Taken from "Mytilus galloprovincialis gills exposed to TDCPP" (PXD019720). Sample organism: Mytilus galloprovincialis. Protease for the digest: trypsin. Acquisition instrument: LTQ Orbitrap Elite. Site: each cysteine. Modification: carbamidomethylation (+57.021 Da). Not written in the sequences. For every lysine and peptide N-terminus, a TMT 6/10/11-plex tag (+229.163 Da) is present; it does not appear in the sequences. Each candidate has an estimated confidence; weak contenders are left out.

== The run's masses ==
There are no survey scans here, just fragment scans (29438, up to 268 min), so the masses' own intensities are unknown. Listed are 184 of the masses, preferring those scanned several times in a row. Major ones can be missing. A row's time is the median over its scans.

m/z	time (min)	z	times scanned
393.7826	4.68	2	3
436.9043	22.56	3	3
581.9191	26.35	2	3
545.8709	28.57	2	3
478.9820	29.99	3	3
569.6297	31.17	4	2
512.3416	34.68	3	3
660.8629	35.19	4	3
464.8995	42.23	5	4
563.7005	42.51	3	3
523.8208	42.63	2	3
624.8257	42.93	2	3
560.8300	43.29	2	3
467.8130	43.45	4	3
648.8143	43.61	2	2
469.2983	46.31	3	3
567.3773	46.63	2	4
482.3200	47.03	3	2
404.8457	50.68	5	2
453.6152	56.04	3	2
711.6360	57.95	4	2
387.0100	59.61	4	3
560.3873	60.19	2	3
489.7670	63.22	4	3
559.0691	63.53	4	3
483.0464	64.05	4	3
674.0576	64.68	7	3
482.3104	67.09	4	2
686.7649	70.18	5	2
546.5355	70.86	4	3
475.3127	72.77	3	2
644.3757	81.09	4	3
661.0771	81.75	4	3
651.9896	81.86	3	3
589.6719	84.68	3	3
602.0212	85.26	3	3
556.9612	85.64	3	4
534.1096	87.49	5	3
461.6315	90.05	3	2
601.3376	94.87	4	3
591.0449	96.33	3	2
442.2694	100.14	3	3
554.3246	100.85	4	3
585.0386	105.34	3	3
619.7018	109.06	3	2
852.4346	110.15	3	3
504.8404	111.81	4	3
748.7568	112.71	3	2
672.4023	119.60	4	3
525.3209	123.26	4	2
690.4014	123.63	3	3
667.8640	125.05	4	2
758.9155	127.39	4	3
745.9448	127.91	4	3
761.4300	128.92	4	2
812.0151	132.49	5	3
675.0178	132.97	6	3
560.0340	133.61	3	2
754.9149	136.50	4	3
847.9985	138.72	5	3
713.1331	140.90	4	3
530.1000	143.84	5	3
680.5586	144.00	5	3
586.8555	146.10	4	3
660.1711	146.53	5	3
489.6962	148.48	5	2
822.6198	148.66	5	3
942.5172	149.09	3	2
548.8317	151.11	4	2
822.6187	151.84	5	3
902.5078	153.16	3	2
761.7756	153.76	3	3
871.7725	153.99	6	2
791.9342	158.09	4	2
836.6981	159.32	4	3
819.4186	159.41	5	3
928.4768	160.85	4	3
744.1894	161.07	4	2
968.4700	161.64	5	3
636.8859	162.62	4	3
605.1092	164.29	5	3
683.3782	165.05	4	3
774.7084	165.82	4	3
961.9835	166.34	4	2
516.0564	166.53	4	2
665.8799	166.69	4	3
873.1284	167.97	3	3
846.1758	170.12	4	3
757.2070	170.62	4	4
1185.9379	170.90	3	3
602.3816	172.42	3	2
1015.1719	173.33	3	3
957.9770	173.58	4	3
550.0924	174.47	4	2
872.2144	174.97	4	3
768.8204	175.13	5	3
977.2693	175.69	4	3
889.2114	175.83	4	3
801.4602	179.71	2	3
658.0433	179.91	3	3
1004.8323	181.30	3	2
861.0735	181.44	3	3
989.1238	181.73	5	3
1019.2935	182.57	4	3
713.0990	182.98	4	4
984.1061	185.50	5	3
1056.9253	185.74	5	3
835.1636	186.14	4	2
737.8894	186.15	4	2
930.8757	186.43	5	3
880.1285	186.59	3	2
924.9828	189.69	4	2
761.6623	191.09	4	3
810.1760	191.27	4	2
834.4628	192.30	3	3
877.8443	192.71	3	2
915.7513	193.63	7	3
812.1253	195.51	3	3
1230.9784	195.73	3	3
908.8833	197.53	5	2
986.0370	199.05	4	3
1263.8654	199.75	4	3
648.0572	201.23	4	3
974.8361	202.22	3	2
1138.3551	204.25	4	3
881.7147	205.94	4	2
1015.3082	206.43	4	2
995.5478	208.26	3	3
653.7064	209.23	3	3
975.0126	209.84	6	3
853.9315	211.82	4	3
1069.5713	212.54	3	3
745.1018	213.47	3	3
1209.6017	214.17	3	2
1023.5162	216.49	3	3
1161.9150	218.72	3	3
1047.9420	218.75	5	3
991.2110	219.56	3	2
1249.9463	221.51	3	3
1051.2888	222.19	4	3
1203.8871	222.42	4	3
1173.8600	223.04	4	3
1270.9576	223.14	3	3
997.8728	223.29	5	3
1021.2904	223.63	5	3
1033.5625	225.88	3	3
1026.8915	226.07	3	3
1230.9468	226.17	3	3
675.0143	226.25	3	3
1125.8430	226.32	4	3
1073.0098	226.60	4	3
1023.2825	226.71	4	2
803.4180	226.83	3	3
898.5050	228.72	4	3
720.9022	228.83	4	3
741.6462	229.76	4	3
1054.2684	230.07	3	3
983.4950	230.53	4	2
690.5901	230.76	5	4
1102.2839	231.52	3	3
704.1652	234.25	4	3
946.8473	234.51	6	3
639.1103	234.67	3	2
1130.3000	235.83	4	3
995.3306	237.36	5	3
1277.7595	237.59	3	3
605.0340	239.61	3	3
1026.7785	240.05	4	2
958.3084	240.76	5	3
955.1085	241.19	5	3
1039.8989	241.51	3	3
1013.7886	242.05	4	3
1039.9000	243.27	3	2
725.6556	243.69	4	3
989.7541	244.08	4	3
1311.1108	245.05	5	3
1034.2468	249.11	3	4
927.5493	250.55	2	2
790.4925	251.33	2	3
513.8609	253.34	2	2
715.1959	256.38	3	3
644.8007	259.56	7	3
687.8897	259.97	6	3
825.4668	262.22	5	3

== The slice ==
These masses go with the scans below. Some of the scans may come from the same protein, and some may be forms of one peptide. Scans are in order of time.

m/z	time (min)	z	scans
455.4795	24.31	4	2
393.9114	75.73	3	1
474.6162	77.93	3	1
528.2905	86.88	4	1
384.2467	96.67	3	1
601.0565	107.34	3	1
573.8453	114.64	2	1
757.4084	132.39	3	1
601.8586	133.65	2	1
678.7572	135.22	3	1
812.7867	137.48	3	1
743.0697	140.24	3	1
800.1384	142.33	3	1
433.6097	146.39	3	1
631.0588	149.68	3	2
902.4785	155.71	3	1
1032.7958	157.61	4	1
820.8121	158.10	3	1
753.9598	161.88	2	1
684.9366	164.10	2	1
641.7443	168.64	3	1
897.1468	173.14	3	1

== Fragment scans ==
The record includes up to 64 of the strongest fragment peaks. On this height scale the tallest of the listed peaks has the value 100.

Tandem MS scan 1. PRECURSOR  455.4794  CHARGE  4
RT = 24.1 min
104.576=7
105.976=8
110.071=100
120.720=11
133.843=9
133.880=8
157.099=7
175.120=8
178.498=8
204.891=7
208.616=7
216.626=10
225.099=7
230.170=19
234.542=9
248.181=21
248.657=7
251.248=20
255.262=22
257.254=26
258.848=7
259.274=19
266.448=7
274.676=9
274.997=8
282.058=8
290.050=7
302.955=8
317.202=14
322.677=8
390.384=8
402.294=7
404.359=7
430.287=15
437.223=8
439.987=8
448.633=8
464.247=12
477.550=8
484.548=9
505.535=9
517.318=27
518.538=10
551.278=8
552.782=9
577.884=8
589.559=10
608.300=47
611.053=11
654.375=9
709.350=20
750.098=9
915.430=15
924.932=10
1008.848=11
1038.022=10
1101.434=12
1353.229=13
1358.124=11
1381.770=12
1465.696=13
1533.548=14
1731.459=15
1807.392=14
Marked peaks: 110.071 is imm. H | 175.120 is y(1)+ | 230.170 is cleaved tag | 317.202 is b(1)+ | 402.294 is a(2)+ | 430.287 is b(2)+ | 464.247 is y(4)+ | 517.318 is b(3)+ | 551.278 is y(5)+ | 608.300 is y(6)+ | 654.375 is b(4)+ | 709.350 is y(7)+ | 915.430 is y(9)-H2O+
Likeliest peptide: SLSHTMSHTGSSTTR (confidence 99%)
Protein: Uncharacterized protein (MGAL_10B076897, A0A8B6DLG9)

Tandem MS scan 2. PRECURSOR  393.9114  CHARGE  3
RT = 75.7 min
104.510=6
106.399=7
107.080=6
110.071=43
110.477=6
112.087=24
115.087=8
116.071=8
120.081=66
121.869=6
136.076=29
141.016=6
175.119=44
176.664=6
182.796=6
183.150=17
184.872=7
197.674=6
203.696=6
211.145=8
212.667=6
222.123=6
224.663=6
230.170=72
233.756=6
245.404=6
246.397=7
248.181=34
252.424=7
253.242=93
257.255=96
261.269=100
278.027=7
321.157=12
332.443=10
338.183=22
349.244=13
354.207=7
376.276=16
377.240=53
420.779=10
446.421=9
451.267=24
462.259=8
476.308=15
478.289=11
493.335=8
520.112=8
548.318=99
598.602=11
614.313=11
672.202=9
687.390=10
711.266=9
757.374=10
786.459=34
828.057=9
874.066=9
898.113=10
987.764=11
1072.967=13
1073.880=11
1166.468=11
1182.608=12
Marked peaks: 112.087 is imm. R-NH3 | 120.081 is imm. F | 136.076 is imm. Y | 175.119 is y(1)+ | 230.170 is cleaved tag | 321.157 is y(2)-NH3+ | 338.183 is y(2)+ | 349.244 is a(1)+ | 377.240 is b(1)+ | 451.267 is y(3)+ | 476.308 is b(2)+ | 548.318 is y(4)+ | 687.390 is y(5)-NH3+ | 786.459 is y(6)-NH3+
Likeliest peptide: FVRPIYR (confidence 99%)
Protein: Leukotriene A(4) hydrolase (MGAL_10B066083, A0A8B6EJU1)

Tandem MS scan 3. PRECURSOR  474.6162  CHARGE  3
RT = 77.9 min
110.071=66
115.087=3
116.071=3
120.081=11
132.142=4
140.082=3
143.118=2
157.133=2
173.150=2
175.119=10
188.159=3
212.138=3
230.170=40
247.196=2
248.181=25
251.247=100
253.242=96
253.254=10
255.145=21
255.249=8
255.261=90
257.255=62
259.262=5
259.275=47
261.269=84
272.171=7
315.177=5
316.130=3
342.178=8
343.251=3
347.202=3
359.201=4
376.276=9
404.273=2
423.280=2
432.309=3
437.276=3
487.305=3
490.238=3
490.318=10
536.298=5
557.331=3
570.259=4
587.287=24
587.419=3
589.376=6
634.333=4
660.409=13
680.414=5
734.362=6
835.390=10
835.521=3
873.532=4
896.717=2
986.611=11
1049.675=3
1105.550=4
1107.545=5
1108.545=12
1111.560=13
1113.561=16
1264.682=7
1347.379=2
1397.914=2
Marked peaks: 120.081 is imm. F | 175.119 is y(1)+ | 230.170 is cleaved tag | 255.145 is y(2)-NH3+ | 272.171 is y(2)+ | 342.178 is y(3)-NH3+ | 359.201 is y(3)+ | 490.238 is y(4)+ | 570.259 is y(5)-NH3+ | 587.287 is y(5)+ | 587.419 is b(1)+ | 734.362 is y(6)+
Likeliest peptide: KTFPMSPR (confidence 90%)
Protein: Tektin (MGAL_10B026084, A0A8B6GHQ1)

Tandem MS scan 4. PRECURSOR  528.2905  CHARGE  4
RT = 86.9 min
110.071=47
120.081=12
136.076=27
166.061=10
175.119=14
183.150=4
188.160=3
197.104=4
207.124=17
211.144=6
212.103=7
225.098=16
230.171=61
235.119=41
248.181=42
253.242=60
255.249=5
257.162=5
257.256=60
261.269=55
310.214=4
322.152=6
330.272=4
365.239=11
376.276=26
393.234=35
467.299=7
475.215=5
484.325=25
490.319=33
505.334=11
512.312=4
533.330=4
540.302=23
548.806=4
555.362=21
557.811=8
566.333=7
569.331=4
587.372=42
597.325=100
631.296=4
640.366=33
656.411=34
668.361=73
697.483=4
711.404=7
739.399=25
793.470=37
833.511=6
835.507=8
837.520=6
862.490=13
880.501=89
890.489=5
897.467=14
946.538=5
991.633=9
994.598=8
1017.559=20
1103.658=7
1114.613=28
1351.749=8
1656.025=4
Marked peaks: 110.071 is imm. H | 120.081 is imm. F | 136.076 is imm. Y | 175.119 is y(1)+ | 183.150 is int(PL-CO) | 197.104 is int(HS-CO) | 207.124 is int(PH-CO) | 211.144 is int(PL) | 225.098 is int(HS) | 230.171 is cleaved tag | 235.119 is int(PH) | 257.162 is y(2)-NH3+ | 310.214 is int(PLV) | 322.152 is int(PHS) | 365.239 is a(1)+ | 393.234 is b(1)+ | 467.299 is y(4)-NH3+ | 484.325 is y(4)+ | 512.312 is a(2)+ | 540.302 is b(2)+ | 548.806 is y(10)-H2O++ | 555.362 is y(5)+ | 557.811 is y(10)++ | 569.331 is a(3)+ | 597.325 is b(3)+ | 631.296 is int(PHSHTA) | 640.366 is a(4)+ | 656.411 is y(6)+ | 668.361 is b(4)+ | 711.404 is a(5)+ | 739.399 is b(5)+ | 793.470 is y(7)+ | 862.490 is y(8)-H2O+ | 880.501 is y(8)+ | 897.467 is b(7)+ | 1017.559 is y(9)+ | 1114.613 is y(10)+
Likeliest peptide: YFGAATGVPHSHTAPLVR (confidence 99%)
Protein: Large subunit ribosomal protein L18e (MGAL_10B006662, A0A8B6FZD9)

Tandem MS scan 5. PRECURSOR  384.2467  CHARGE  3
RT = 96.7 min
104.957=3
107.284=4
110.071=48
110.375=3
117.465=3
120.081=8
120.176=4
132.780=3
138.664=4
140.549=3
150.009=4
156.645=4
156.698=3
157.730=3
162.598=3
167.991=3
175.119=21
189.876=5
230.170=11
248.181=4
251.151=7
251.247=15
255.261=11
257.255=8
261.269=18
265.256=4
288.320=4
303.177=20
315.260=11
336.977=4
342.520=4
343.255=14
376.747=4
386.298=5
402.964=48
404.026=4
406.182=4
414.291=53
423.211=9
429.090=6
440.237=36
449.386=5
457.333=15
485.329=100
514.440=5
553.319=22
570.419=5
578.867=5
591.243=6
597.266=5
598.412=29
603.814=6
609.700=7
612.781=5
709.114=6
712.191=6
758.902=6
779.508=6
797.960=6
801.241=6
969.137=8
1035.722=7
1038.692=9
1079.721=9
Marked peaks: 110.071 is imm. H | 175.119 is y(1)+ | 230.170 is cleaved tag | 251.151 is int(LH) | 303.177 is y(2)+ | 315.260 is a(1)+ | 343.255 is b(1)+ | 386.298 is a(2)+ | 414.291 is b(2)+ | 423.211 is y(3)-NH3+ | 440.237 is y(3)+ | 457.333 is a(3)+ | 485.329 is b(3)+ | 553.319 is y(4)+ | 570.419 is a(4)+ | 598.412 is b(4)+
Likeliest peptide: LAALLHQR (confidence 99%)
Protein: Cilia- and flagella-associated protein 46 (MGAL_10B045638, A0A8B6CHP5)

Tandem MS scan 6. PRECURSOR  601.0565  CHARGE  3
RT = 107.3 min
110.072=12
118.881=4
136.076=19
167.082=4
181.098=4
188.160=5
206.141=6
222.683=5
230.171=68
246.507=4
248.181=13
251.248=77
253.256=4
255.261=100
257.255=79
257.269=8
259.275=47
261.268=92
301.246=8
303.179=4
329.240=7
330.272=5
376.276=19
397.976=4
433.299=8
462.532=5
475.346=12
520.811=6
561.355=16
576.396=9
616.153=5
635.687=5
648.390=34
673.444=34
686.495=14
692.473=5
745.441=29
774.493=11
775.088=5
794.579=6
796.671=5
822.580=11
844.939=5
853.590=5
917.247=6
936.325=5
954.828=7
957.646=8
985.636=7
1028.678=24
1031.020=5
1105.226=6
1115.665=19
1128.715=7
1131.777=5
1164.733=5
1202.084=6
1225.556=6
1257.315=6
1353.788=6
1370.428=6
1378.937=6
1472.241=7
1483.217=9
Marked peaks: 230.171 is cleaved tag | 301.246 is a(1)+ | 329.240 is b(1)+ | 376.276 is y(1)+ | 475.346 is y(2)+ | 576.396 is y(3)+ | 673.444 is y(4)+ | 686.495 is b(2)+ | 774.493 is y(5)+ | 1115.665 is y(8)+ | 1128.715 is b(6)+
Likeliest peptide: VKPPFTPTVK (confidence 90%)
Protein: protein kinase C (MGAL_10B016735, A0A8B6GV44)

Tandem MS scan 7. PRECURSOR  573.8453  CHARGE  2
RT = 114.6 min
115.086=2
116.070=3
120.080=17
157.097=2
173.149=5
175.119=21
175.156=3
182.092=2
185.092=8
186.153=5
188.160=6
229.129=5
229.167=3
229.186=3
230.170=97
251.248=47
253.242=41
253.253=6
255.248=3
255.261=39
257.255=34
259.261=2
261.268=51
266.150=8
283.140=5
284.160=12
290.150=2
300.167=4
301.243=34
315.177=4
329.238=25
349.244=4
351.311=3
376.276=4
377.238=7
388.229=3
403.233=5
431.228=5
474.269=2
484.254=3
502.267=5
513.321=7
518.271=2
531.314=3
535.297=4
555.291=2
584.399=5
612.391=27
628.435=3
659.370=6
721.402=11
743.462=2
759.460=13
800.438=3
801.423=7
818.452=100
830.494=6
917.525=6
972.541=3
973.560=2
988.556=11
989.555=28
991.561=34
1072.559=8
Marked peaks: 120.080 is imm. F | 175.119 is y(1)+ | 229.129 is y(2)-NH3+ | 230.170 is cleaved tag | 266.150 is int(PSV-H2O) | 284.160 is int(PSV) | 290.150 is int(FAA) | 300.167 is y(3)-NH3+ | 301.243 is a(1)+ | 329.238 is b(1)+ | 388.229 is y(4)+ | 431.228 is int(PSVF) | 502.267 is int(PSVFA) | 513.321 is b(3)+ | 518.271 is y(5)-NH3+ | 535.297 is y(5)+ | 584.399 is a(4)+ | 612.391 is b(4)+ | 721.402 is y(7)+ | 759.460 is b(5)+ | 800.438 is y(8)-H2O+ | 801.423 is y(8)-NH3+ | 818.452 is y(8)+ | 830.494 is b(6)+
Likeliest peptide: VPSVFAAAR (confidence 99%)
Protein: Tektin (MGAL_10B026084, A0A8B6GHQ1)

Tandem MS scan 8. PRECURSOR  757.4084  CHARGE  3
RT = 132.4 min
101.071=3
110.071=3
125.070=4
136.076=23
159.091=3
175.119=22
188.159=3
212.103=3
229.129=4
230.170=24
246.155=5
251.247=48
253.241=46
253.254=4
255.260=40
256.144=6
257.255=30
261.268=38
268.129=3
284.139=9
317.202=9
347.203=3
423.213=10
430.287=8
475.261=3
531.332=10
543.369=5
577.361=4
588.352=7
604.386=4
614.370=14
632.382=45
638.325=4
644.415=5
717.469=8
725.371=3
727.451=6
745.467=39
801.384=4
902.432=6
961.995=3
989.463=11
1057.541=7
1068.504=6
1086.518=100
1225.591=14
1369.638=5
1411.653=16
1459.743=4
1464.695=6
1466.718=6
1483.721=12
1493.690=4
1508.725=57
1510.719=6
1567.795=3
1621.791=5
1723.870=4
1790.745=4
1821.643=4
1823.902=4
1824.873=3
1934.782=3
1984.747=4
Marked peaks: 101.071 is imm. Q | 136.076 is imm. Y | 159.091 is imm. W | 175.119 is y(1)+ | 229.129 is y(2)-NH3+ | 230.170 is cleaved tag | 246.155 is y(2)+ | 256.144 is int(PW-CO) | 284.139 is int(PW) | 317.202 is b(1)+ | 347.203 is y(3)+ | 430.287 is b(2)+ | 475.261 is y(4)+ | 531.332 is b(3)+ | 604.386 is a(4)+ | 614.370 is b(4)-H2O+ | 632.382 is b(4)+ | 638.325 is y(5)+ | 717.469 is a(5)+ | 725.371 is int(PWRPST) | 727.451 is b(5)-H2O+ | 745.467 is b(5)+ | 801.384 is y(6)+ | 902.432 is y(7)+ | 989.463 is y(8)+ | 1068.504 is y(9)-H2O+ | 1086.518 is y(9)+ | 1225.591 is y(10)-NH3+ | 1508.725 is y(12)-NH3+ | 1621.791 is y(13)-NH3+ | 1823.902 is y(15)-NH3+
Likeliest peptide: SLTTLPWRPSTYYQTAR (confidence 99%)
Protein: Tektin (MGAL_10B026084, A0A8B6GHQ1)

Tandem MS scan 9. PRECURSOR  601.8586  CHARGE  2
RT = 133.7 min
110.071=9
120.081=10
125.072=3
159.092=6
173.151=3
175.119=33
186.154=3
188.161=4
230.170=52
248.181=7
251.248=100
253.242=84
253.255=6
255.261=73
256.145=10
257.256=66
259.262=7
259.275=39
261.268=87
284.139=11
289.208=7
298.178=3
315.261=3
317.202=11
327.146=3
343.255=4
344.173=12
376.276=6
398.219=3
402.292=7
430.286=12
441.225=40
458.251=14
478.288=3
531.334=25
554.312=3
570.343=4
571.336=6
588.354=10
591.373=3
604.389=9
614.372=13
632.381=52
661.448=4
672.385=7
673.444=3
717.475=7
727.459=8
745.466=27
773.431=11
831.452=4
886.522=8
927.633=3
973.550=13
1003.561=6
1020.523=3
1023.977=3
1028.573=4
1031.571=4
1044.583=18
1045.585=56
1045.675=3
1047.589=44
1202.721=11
Compared with scan 8, the neutral mass is about 1067.50 Da lighter. Recurring here: that scan's b(1)+, b(2)+, b(3)+, b(4)+, b(5)+ and y(1)+.
Marked peaks: 159.092 is imm. W | 175.119 is y(1)+ | 230.170 is cleaved tag | 289.208 is a(1)+ | 317.202 is b(1)+ | 344.173 is y(2)-NH3+ | 402.292 is a(2)+ | 430.286 is b(2)+ | 441.225 is y(3)-NH3+ | 458.251 is y(3)+ | 531.334 is b(3)+ | 554.312 is y(4)-NH3+ | 571.336 is y(4)+ | 604.389 is a(4)+ | 614.372 is b(4)-H2O+ | 632.381 is b(4)+ | 672.385 is y(5)+ | 717.475 is a(5)+ | 727.459 is b(5)-H2O+ | 745.466 is b(5)+ | 773.431 is y(6)+ | 886.522 is y(7)+
Likeliest peptide: SLTTLPWR (confidence 99%)
Protein: Tektin (MGAL_10B026084, A0A8B6GHQ1)

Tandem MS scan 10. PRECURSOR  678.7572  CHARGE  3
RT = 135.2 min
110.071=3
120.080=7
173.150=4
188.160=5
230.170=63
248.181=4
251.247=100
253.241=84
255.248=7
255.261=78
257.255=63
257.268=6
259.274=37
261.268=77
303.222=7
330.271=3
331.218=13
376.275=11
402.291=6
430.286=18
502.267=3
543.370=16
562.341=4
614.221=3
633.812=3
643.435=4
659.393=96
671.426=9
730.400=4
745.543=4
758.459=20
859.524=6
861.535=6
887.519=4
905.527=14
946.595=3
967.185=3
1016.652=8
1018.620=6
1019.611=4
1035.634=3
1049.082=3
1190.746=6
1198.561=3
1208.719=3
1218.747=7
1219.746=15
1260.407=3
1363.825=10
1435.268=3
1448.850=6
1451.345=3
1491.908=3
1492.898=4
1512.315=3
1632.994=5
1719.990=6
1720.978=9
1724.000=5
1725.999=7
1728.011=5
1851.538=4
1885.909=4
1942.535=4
Marked peaks: 120.080 is imm. F | 230.170 is cleaved tag | 303.222 is a(1)+ | 331.218 is b(1)+ | 376.275 is y(1)+ | 402.291 is a(2)+ | 430.286 is b(2)+ | 543.370 is b(3)+ | 562.341 is y(3)+ | 643.435 is a(4)+ | 659.393 is y(4)+ | 671.426 is b(4)+ | 758.459 is b(5)+ | 887.519 is b(6)-H2O+ | 905.527 is b(6)+ | 1016.652 is y(5)+ | 1018.620 is b(7)+ | 1363.825 is y(8)+
Likeliest peptide: TVLQSFLKPGEK (confidence 99%)
Protein: Oligomycin sensitivity conferral protein (MGAL_10B052237, A0A8B6F8A8)

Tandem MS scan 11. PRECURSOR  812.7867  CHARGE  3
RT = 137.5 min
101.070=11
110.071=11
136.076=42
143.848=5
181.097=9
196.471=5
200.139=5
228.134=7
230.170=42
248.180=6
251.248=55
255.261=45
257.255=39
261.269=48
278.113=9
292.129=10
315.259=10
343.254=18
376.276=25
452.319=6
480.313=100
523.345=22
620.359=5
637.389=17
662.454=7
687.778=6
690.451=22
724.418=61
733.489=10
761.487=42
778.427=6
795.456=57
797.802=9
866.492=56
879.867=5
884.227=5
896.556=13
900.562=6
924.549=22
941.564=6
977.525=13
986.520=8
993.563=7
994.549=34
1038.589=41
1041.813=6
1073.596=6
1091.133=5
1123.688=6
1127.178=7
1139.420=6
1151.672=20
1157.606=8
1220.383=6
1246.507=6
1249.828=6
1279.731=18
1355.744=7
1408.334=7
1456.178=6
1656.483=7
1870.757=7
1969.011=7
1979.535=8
Marked peaks: 101.070 is imm. Q | 110.071 is imm. H | 136.076 is imm. Y | 200.139 is int(NL-CO) | 228.134 is int(NL) | 230.170 is cleaved tag | 278.113 is int(YN) | 292.129 is int(QY) | 315.259 is a(1)+ | 343.254 is b(1)+ | 376.276 is y(1)+ | 452.319 is a(2)+ | 480.313 is b(2)+ | 523.345 is y(2)+ | 620.359 is y(3)-NH3+ | 637.389 is y(3)+ | 662.454 is a(4)+ | 690.451 is b(4)+ | 724.418 is y(4)+ | 733.489 is a(5)+ | 761.487 is b(5)+ | 778.427 is y(5)-NH3+ | 795.456 is y(5)+ | 866.492 is y(6)+ | 896.556 is a(6)+ | 924.549 is b(6)+ | 977.525 is y(7)-NH3+ | 994.549 is y(7)+ | 1038.589 is b(7)+ | 1123.688 is a(8)+ | 1151.672 is b(8)+ | 1157.606 is y(8)+ | 1279.731 is b(9)+
Likeliest peptide: IHPLAYNLQYQAASNFK (confidence 99%)
Protein: Casein kinase II subunit beta (MGAL_10B055094, A0A8B6CCL6)

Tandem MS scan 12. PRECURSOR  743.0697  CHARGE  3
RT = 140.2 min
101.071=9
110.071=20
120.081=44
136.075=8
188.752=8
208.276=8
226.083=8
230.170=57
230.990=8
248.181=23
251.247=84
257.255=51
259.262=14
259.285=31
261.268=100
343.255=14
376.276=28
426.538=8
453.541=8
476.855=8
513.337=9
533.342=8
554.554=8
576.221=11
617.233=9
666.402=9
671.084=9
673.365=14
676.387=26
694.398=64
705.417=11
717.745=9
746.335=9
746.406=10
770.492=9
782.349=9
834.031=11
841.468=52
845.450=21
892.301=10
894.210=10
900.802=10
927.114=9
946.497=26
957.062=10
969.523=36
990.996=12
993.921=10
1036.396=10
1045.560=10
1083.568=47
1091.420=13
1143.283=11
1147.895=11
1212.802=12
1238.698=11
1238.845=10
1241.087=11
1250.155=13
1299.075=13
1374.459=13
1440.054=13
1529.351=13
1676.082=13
Marked peaks: 101.071 is imm. Q | 110.071 is imm. H | 120.081 is imm. F | 136.075 is imm. Y | 230.170 is cleaved tag | 343.255 is b(1)+ | 376.276 is y(1)+ | 513.337 is y(2)+ | 666.402 is a(4)+ | 673.365 is y(3)+ | 676.387 is b(4)-H2O+ | 694.398 is b(4)+ | 841.468 is b(5)+ | 845.450 is y(5)+ | 946.497 is y(6)+ | 969.523 is b(6)+ | 1045.560 is y(7)+ | 1083.568 is b(7)+
Likeliest peptide: LYTSFQNVVTTACHK (confidence 99%)
Protein: DUF19 domain-containing protein (MGAL_10B060423, A0A8B6D6J8)

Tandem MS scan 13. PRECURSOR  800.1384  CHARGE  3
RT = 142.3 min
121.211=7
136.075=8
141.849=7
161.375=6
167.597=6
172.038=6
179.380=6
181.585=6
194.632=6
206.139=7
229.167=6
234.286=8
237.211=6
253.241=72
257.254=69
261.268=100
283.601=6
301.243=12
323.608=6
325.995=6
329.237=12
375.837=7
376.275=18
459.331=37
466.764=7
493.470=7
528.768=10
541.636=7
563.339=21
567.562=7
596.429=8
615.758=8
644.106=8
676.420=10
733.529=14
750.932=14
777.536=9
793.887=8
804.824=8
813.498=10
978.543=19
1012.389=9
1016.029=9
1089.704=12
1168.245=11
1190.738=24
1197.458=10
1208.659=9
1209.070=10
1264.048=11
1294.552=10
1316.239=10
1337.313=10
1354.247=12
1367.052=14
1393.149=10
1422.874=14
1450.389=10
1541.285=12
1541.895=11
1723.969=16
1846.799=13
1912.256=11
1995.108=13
Marked peaks: 301.243 is a(1)+ | 329.237 is b(1)+ | 376.275 is y(1)+ | 563.339 is b(3)+ | 676.420 is b(4)+ | 733.529 is y(2)+ | 978.543 is b(7)+ | 1089.704 is y(5)+ | 1190.738 is y(6)+ | 1208.659 is b(9)+
Likeliest peptide: VSFLTNSMVTEQVKK (confidence 99%)
Protein: C2 domain-containing protein (MGAL_10B067015, A0A8B6FZ76)

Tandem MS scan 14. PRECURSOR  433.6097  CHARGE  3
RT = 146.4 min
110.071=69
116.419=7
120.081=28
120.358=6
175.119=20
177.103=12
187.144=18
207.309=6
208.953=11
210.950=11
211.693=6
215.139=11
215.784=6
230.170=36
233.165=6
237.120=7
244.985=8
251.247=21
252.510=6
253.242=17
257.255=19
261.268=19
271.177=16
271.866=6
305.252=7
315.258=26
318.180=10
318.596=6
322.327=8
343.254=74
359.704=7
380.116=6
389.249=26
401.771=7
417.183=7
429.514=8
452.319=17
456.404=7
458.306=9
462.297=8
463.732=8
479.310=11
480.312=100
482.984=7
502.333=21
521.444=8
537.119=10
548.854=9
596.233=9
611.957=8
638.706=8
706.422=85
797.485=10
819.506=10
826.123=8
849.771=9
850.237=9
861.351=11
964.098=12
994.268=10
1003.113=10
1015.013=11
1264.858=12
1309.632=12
Marked peaks: 110.071 is imm. H | 120.081 is imm. F | 175.119 is y(1)+ | 187.144 is int(IT-CO) | 215.139 is int(IT) | 230.170 is cleaved tag | 271.177 is y(2)-NH3+ | 315.258 is a(1)+ | 318.180 is int(LGF) | 343.254 is b(1)+ | 389.249 is y(3)+ | 452.319 is a(2)+ | 462.297 is b(2)-H2O+ | 480.312 is b(2)+ | 502.333 is y(4)+ | 706.422 is y(6)+ | 797.485 is b(5)+ | 819.506 is y(7)+
Likeliest peptide: LHLGFITIR (confidence 99%)
Protein: RNA-binding protein Luc7-like 2 (MGAL_10B029633, A0A8B6HBZ9)

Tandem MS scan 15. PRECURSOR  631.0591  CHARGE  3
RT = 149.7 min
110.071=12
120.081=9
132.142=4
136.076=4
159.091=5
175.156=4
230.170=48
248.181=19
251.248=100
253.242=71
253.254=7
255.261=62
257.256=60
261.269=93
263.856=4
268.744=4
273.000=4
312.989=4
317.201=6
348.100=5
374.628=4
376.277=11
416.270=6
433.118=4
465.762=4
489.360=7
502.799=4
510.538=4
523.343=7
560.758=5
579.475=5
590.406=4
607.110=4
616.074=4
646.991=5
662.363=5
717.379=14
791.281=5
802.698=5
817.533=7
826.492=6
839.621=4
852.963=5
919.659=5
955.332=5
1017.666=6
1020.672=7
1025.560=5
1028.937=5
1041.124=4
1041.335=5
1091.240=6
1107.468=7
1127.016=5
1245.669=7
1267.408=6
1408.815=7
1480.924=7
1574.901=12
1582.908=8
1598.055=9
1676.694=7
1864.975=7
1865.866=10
Marked peaks: 159.091 is imm. W | 230.170 is cleaved tag | 317.201 is b(1)+ | 376.277 is y(1)+ | 416.270 is b(2)+ | 489.360 is y(2)+ | 590.406 is y(3)+ | 717.379 is b(4)+ | 817.533 is y(5)+
Likeliest peptide: SVWDKLNTLK (confidence 90%)
Protein: Protein kinase domain-containing protein (MGAL_10B061119, A0A8B6EB92)

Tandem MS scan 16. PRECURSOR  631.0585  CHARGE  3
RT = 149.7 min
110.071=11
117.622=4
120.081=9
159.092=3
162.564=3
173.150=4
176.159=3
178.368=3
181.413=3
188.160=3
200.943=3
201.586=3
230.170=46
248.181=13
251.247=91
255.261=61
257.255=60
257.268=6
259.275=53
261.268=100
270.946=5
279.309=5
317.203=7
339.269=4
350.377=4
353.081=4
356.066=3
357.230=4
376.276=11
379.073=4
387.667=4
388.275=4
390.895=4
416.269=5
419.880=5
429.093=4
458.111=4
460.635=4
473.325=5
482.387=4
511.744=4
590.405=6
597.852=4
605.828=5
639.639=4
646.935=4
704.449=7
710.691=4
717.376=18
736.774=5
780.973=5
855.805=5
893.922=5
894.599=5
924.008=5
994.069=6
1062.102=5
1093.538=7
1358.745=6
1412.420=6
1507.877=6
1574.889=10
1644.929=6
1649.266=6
The same precursor as scan 15 and at about the same time. Recurring here: that scan's b(1)+, b(2)+, b(4)+, y(1)+ and y(3)+.
Marked peaks: 159.092 is imm. W | 230.170 is cleaved tag | 317.203 is b(1)+ | 376.276 is y(1)+ | 388.275 is a(2)+ | 416.269 is b(2)+ | 590.405 is y(3)+ | 704.449 is y(4)+ | 717.376 is b(4)+
Likeliest peptide: SVWDKLNTLK (confidence 80%)
Protein: Protein kinase domain-containing protein (MGAL_10B061119, A0A8B6EB92), if the peptide is right

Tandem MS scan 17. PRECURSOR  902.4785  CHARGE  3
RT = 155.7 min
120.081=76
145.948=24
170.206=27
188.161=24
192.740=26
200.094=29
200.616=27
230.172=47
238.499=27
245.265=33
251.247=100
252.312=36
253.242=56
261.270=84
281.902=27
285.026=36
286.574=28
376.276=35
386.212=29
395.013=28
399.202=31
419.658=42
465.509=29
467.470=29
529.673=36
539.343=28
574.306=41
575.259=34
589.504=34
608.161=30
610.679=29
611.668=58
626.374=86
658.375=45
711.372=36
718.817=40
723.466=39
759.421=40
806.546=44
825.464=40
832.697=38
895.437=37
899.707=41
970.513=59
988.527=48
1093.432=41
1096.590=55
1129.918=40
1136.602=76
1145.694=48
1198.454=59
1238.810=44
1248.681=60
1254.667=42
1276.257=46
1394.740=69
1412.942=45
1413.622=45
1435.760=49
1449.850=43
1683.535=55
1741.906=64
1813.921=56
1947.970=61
Marked peaks: 120.081 is imm. F | 230.172 is cleaved tag | 376.276 is y(1)+ | 539.343 is y(2)+ | 626.374 is y(3)+ | 658.375 is b(5)+ | 759.421 is b(6)+ | 825.464 is y(5)+ | 970.513 is b(8)-H2O+ | 988.527 is b(8)+ | 1096.590 is y(8)-CH4SO+ | 1248.681 is b(10)+
Likeliest peptide: LGGSNTQTFLPSISTM[+15.9949]QASYK (confidence 90%)
Protein: Tektin (MGAL_10B026084, A0A8B6GHQ1)

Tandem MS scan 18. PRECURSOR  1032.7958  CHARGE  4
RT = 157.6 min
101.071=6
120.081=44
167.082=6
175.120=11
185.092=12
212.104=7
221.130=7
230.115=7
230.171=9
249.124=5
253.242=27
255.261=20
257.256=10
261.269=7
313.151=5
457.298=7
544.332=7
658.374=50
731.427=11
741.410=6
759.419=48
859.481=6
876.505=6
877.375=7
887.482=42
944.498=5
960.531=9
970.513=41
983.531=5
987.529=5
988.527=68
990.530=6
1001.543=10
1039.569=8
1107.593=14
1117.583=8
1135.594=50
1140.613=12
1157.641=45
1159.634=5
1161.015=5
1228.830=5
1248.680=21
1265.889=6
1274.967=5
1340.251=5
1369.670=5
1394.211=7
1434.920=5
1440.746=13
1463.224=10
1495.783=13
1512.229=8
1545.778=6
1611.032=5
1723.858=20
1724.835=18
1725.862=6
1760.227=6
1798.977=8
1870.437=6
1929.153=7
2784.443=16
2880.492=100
Compared with scan 17, the neutral mass is about 1422.74 Da heavier. Shared peaks include scan 17's b(5)+, b(6)+, b(8)+ and b(10)+.
Marked peaks: 101.071 is imm. Q | 120.081 is imm. F | 167.082 is int(PS-H2O) | 175.120 is y(1)+ | 185.092 is int(PS) | 212.104 is int(TQ-H2O) | 221.130 is int(TF-CO) | 230.115 is int(TQ) | 230.171 is cleaved tag | 249.124 is int(TF) | 457.298 is b(3)+ | 544.332 is b(4)+ | 658.374 is b(5)+ | 731.427 is a(6)+ | 741.410 is b(6)-H2O+ | 759.419 is b(6)+ | 859.481 is a(7)+ | 876.505 is y(8)-NH3+ | 887.482 is b(7)+ | 960.531 is a(8)+ | 970.513 is b(8)-H2O+ | 988.527 is b(8)+ | 1039.569 is y(9)-NH3+ | 1117.583 is b(9)-H2O+ | 1135.594 is b(9)+ | 1140.613 is y(10)-NH3+ | 1157.641 is y(10)+ | 1248.680 is b(10)+ | 1440.746 is y(24)++ | 2880.492 is y(24)+
Likeliest peptide: LGGSNTQTFLPSISTMQASYKANDTYPAPSPLRR (confidence 90%)
Protein: Tektin (MGAL_10B026084, A0A8B6GHQ1)

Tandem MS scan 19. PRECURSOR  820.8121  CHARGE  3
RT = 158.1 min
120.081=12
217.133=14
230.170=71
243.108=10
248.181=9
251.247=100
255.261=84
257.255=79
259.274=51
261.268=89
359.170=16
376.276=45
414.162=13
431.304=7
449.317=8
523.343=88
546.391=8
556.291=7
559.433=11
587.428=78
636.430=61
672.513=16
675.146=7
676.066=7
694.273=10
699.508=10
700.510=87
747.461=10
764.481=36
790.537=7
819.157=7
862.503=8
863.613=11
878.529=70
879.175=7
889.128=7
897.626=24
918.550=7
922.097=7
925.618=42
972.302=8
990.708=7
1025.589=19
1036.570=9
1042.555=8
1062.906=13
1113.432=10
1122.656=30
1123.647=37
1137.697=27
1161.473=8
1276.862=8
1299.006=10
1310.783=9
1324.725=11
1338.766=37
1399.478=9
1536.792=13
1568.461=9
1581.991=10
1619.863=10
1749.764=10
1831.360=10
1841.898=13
Marked peaks: 120.081 is imm. F | 230.170 is cleaved tag | 243.108 is int(NQ) | 359.170 is int(NPF) | 376.276 is y(1)+ | 414.162 is int(PDSN) | 523.343 is y(2)+ | 559.433 is a(1)+ | 587.428 is b(1)+ | 636.430 is y(3)+ | 672.513 is a(2)+ | 700.510 is b(2)+ | 747.461 is y(4)-NH3+ | 764.481 is y(4)+ | 878.529 is y(5)+ | 897.626 is a(4)+ | 925.618 is b(4)+ | 1025.589 is y(6)+ | 1122.656 is y(7)+ | 1137.697 is b(6)+ | 1310.783 is a(8)+ | 1338.766 is b(8)+
Likeliest peptide: KIPQPDSNPFNQLFK (confidence 99%)
Protein: very-long-chain enoyl-CoA reductase (MGAL_10B072450, A0A8B6GZ97)

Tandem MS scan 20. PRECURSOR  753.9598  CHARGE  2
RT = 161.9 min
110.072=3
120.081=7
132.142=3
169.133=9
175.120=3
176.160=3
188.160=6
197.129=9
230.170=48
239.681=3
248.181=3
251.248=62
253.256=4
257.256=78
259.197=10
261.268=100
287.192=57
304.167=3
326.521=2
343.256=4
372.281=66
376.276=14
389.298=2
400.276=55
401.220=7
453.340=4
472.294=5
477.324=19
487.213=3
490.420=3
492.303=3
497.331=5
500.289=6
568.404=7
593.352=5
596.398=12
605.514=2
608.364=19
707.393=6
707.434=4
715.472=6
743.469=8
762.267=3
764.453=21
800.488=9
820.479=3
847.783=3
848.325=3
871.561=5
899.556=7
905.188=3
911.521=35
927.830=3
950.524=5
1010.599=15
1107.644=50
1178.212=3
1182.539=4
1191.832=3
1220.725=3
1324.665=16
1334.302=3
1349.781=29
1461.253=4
Marked peaks: 120.081 is imm. F | 169.133 is int(PV-CO) | 197.129 is int(PV) | 230.170 is cleaved tag | 259.197 is a(1)+ | 287.192 is b(1)+ | 304.167 is int(VFG) | 372.281 is a(2)+ | 376.276 is y(1)+ | 400.276 is b(2)+ | 401.220 is int(PVFG) | 477.324 is y(2)+ | 497.331 is b(3)+ | 500.289 is int(PVFGV) | 568.404 is a(4)+ | 596.398 is b(4)+ | 608.364 is y(3)+ | 707.434 is y(4)+ | 715.472 is a(5)+ | 743.469 is b(5)+ | 764.453 is y(5)+ | 800.488 is b(6)+ | 871.561 is a(7)+ | 899.556 is b(7)+ | 911.521 is y(6)+ | 1010.599 is y(7)+ | 1107.644 is y(8)+ | 1220.725 is y(9)+
Likeliest peptide: GIPVFGVMTK (confidence 75%)

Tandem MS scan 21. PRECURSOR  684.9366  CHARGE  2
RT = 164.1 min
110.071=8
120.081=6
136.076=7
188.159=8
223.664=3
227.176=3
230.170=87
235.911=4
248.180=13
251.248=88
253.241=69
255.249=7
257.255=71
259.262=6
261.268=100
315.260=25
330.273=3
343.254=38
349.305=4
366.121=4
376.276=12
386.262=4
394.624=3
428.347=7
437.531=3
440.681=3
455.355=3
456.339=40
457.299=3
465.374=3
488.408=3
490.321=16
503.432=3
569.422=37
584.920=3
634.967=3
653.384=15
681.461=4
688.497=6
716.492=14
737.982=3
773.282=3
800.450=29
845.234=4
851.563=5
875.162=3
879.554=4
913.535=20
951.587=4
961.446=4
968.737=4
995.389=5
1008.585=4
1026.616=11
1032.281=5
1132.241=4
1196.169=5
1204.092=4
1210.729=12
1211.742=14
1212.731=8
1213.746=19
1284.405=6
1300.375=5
Marked peaks: 120.081 is imm. F | 136.076 is imm. Y | 230.170 is cleaved tag | 315.260 is a(1)+ | 343.254 is b(1)+ | 376.276 is y(1)+ | 428.347 is a(2)+ | 456.339 is b(2)+ | 490.321 is y(2)+ | 569.422 is b(3)+ | 653.384 is y(3)+ | 688.497 is a(4)+ | 716.492 is b(4)+ | 800.450 is y(4)+ | 851.563 is a(5)+ | 879.554 is b(5)+ | 913.535 is y(5)+ | 1026.616 is y(6)+
Likeliest peptide: LILFYNK (confidence 99%)
Protein: Protein kinase domain-containing protein (MGAL_10B061119, A0A8B6EB92)

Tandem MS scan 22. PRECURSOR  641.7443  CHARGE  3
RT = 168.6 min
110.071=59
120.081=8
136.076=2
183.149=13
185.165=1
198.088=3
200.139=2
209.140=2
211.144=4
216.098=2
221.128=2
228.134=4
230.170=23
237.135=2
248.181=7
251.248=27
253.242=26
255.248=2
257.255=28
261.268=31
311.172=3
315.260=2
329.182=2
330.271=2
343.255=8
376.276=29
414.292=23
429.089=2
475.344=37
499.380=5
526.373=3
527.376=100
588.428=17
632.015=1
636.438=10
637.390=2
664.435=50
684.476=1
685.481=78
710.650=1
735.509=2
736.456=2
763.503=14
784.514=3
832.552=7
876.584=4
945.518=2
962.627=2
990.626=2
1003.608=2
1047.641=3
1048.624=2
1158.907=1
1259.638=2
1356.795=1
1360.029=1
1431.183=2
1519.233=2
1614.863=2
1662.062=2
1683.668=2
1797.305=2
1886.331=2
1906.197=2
Marked peaks: 110.071 is imm. H | 120.081 is imm. F | 183.149 is int(PI-CO) | 198.088 is int(NT-H2O) | 200.139 is int(LN-CO) | 209.140 is int(HV-CO) | 211.144 is int(PI) | 216.098 is int(NT) | 228.134 is int(LN) | 230.170 is cleaved tag | 237.135 is int(HV) | 311.172 is int(LNT-H2O) | 315.260 is a(1)+ | 329.182 is int(LNT) | 343.255 is b(1)+ | 376.276 is y(1)+ | 414.292 is b(2)+ | 475.344 is y(2)+ | 499.380 is a(3)+ | 527.376 is b(3)+ | 588.428 is y(3)+ | 636.438 is a(4)+ | 664.435 is b(4)+ | 685.481 is y(4)+ | 735.509 is a(5)+ | 763.503 is b(5)+ | 832.552 is y(5)+ | 876.584 is b(6)+ | 990.626 is b(7)+ | 1047.641 is y(7)+
Likeliest peptide: LALHVLNTFPIVK (confidence 99%)
Protein: C2 domain-containing protein (MGAL_10B067015, A0A8B6FZ76)

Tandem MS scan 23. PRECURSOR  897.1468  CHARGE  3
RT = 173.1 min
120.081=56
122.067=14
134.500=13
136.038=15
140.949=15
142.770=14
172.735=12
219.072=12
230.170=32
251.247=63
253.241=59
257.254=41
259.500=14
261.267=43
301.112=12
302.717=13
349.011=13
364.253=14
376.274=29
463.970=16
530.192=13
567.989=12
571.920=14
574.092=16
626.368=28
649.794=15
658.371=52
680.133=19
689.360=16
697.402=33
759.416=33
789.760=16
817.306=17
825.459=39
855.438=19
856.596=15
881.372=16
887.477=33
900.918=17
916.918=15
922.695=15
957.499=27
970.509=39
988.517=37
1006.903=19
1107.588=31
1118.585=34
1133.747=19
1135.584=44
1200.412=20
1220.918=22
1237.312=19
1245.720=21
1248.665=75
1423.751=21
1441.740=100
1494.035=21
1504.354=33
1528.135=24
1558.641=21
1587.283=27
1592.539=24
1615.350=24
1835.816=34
Against scan 17, this peptide measures about 16.00 Da lighter. Shared peaks include that scan's b(5)+, b(6)+, b(8)+, b(10)+, y(1)+, y(3)+ and y(5)+.
Marked peaks: 120.081 is imm. F | 230.170 is cleaved tag | 376.274 is y(1)+ | 626.368 is y(3)+ | 658.371 is b(5)+ | 697.402 is y(4)+ | 759.416 is b(6)+ | 825.459 is y(5)+ | 887.477 is b(7)+ | 957.499 is y(15)-NH3++ | 970.509 is b(8)-H2O+ | 988.517 is b(8)+ | 1107.588 is a(9)+ | 1135.584 is b(9)+ | 1248.665 is b(10)+ | 1423.751 is y(11)-H2O+ | 1441.740 is y(11)+
Likeliest peptide: LGGSNTQTFLPSISTMQASYK (confidence 99%)
Protein: Tektin (MGAL_10B026084, A0A8B6GHQ1)

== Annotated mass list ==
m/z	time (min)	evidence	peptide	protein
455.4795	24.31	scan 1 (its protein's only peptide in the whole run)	SLSHTMSHTGSSTTR	Uncharacterized protein (A0A8B6DLG9) (rests on one peptide)
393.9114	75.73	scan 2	FVRPIYR	Leukotriene A(4) hydrolase (A0A8B6EJU1)
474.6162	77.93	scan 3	KTFPMSPR	Tektin (A0A8B6GHQ1)
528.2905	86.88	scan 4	YFGAATGVPHSHTAPLVR	Large subunit ribosomal protein L18e (A0A8B6FZD9)
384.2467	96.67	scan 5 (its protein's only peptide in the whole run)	LAALLHQR	Cilia- and flagella-associated protein 46 (A0A8B6CHP5) (rests on one peptide)
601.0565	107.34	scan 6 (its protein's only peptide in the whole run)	VKPPFTPTVK	protein kinase C (A0A8B6GV44) (rests on one peptide)
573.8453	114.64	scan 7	VPSVFAAAR	Tektin (A0A8B6GHQ1)
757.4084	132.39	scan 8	SLTTLPWRPSTYYQTAR	Tektin (A0A8B6GHQ1)
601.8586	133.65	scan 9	SLTTLPWR	Tektin (A0A8B6GHQ1)
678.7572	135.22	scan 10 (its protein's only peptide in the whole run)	TVLQSFLKPGEK	Oligomycin sensitivity conferral protein (A0A8B6F8A8) (rests on one peptide)
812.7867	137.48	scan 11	IHPLAYNLQYQAASNFK	Casein kinase II subunit beta (A0A8B6CCL6)
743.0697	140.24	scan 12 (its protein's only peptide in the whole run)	LYTSFQNVVTTACHK	DUF19 domain-containing protein (A0A8B6D6J8) (rests on one peptide)
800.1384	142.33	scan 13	VSFLTNSMVTEQVKK	C2 domain-containing protein (A0A8B6FZ76)
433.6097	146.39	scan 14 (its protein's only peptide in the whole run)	LHLGFITIR	RNA-binding protein Luc7-like 2 (A0A8B6HBZ9) (rests on one peptide)
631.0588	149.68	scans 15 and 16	SVWDKLNTLK	Protein kinase domain-containing protein (A0A8B6EB92)
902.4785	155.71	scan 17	LGGSNTQTFLPSISTM[+15.9949]QASYK	Tektin (A0A8B6GHQ1)
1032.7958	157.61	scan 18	LGGSNTQTFLPSISTMQASYKANDTYPAPSPLRR	Tektin (A0A8B6GHQ1)
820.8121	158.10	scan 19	KIPQPDSNPFNQLFK	very-long-chain enoyl-CoA reductase (A0A8B6GZ97)
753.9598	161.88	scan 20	GIPVFGVMTK (uncertain)	-
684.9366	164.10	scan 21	LILFYNK	Protein kinase domain-containing protein (A0A8B6EB92)
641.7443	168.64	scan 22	LALHVLNTFPIVK	C2 domain-containing protein (A0A8B6FZ76)
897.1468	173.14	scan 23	LGGSNTQTFLPSISTMQASYK	Tektin (A0A8B6GHQ1)

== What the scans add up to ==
- Scans 3, 7, 8, 9, 17, 18 and 23: 6 peptides of Tektin (MGAL_10B026084, A0A8B6GHQ1). These scans cover residues 52-102, 131-139 and 530-537 of its 541 residues.
- Scans 13 and 22: 2 peptides of C2 domain-containing protein (MGAL_10B067015, A0A8B6FZ76). These scans cover residues 549-563 and 1112-1124 of its 1446 residues.
- Scans 15 and 21: 2 peptides of Protein kinase domain-containing protein (MGAL_10B061119, A0A8B6EB92). These scans cover residues 63-69 and 455-464 of its 1234 residues. Scan 16 may belong here too.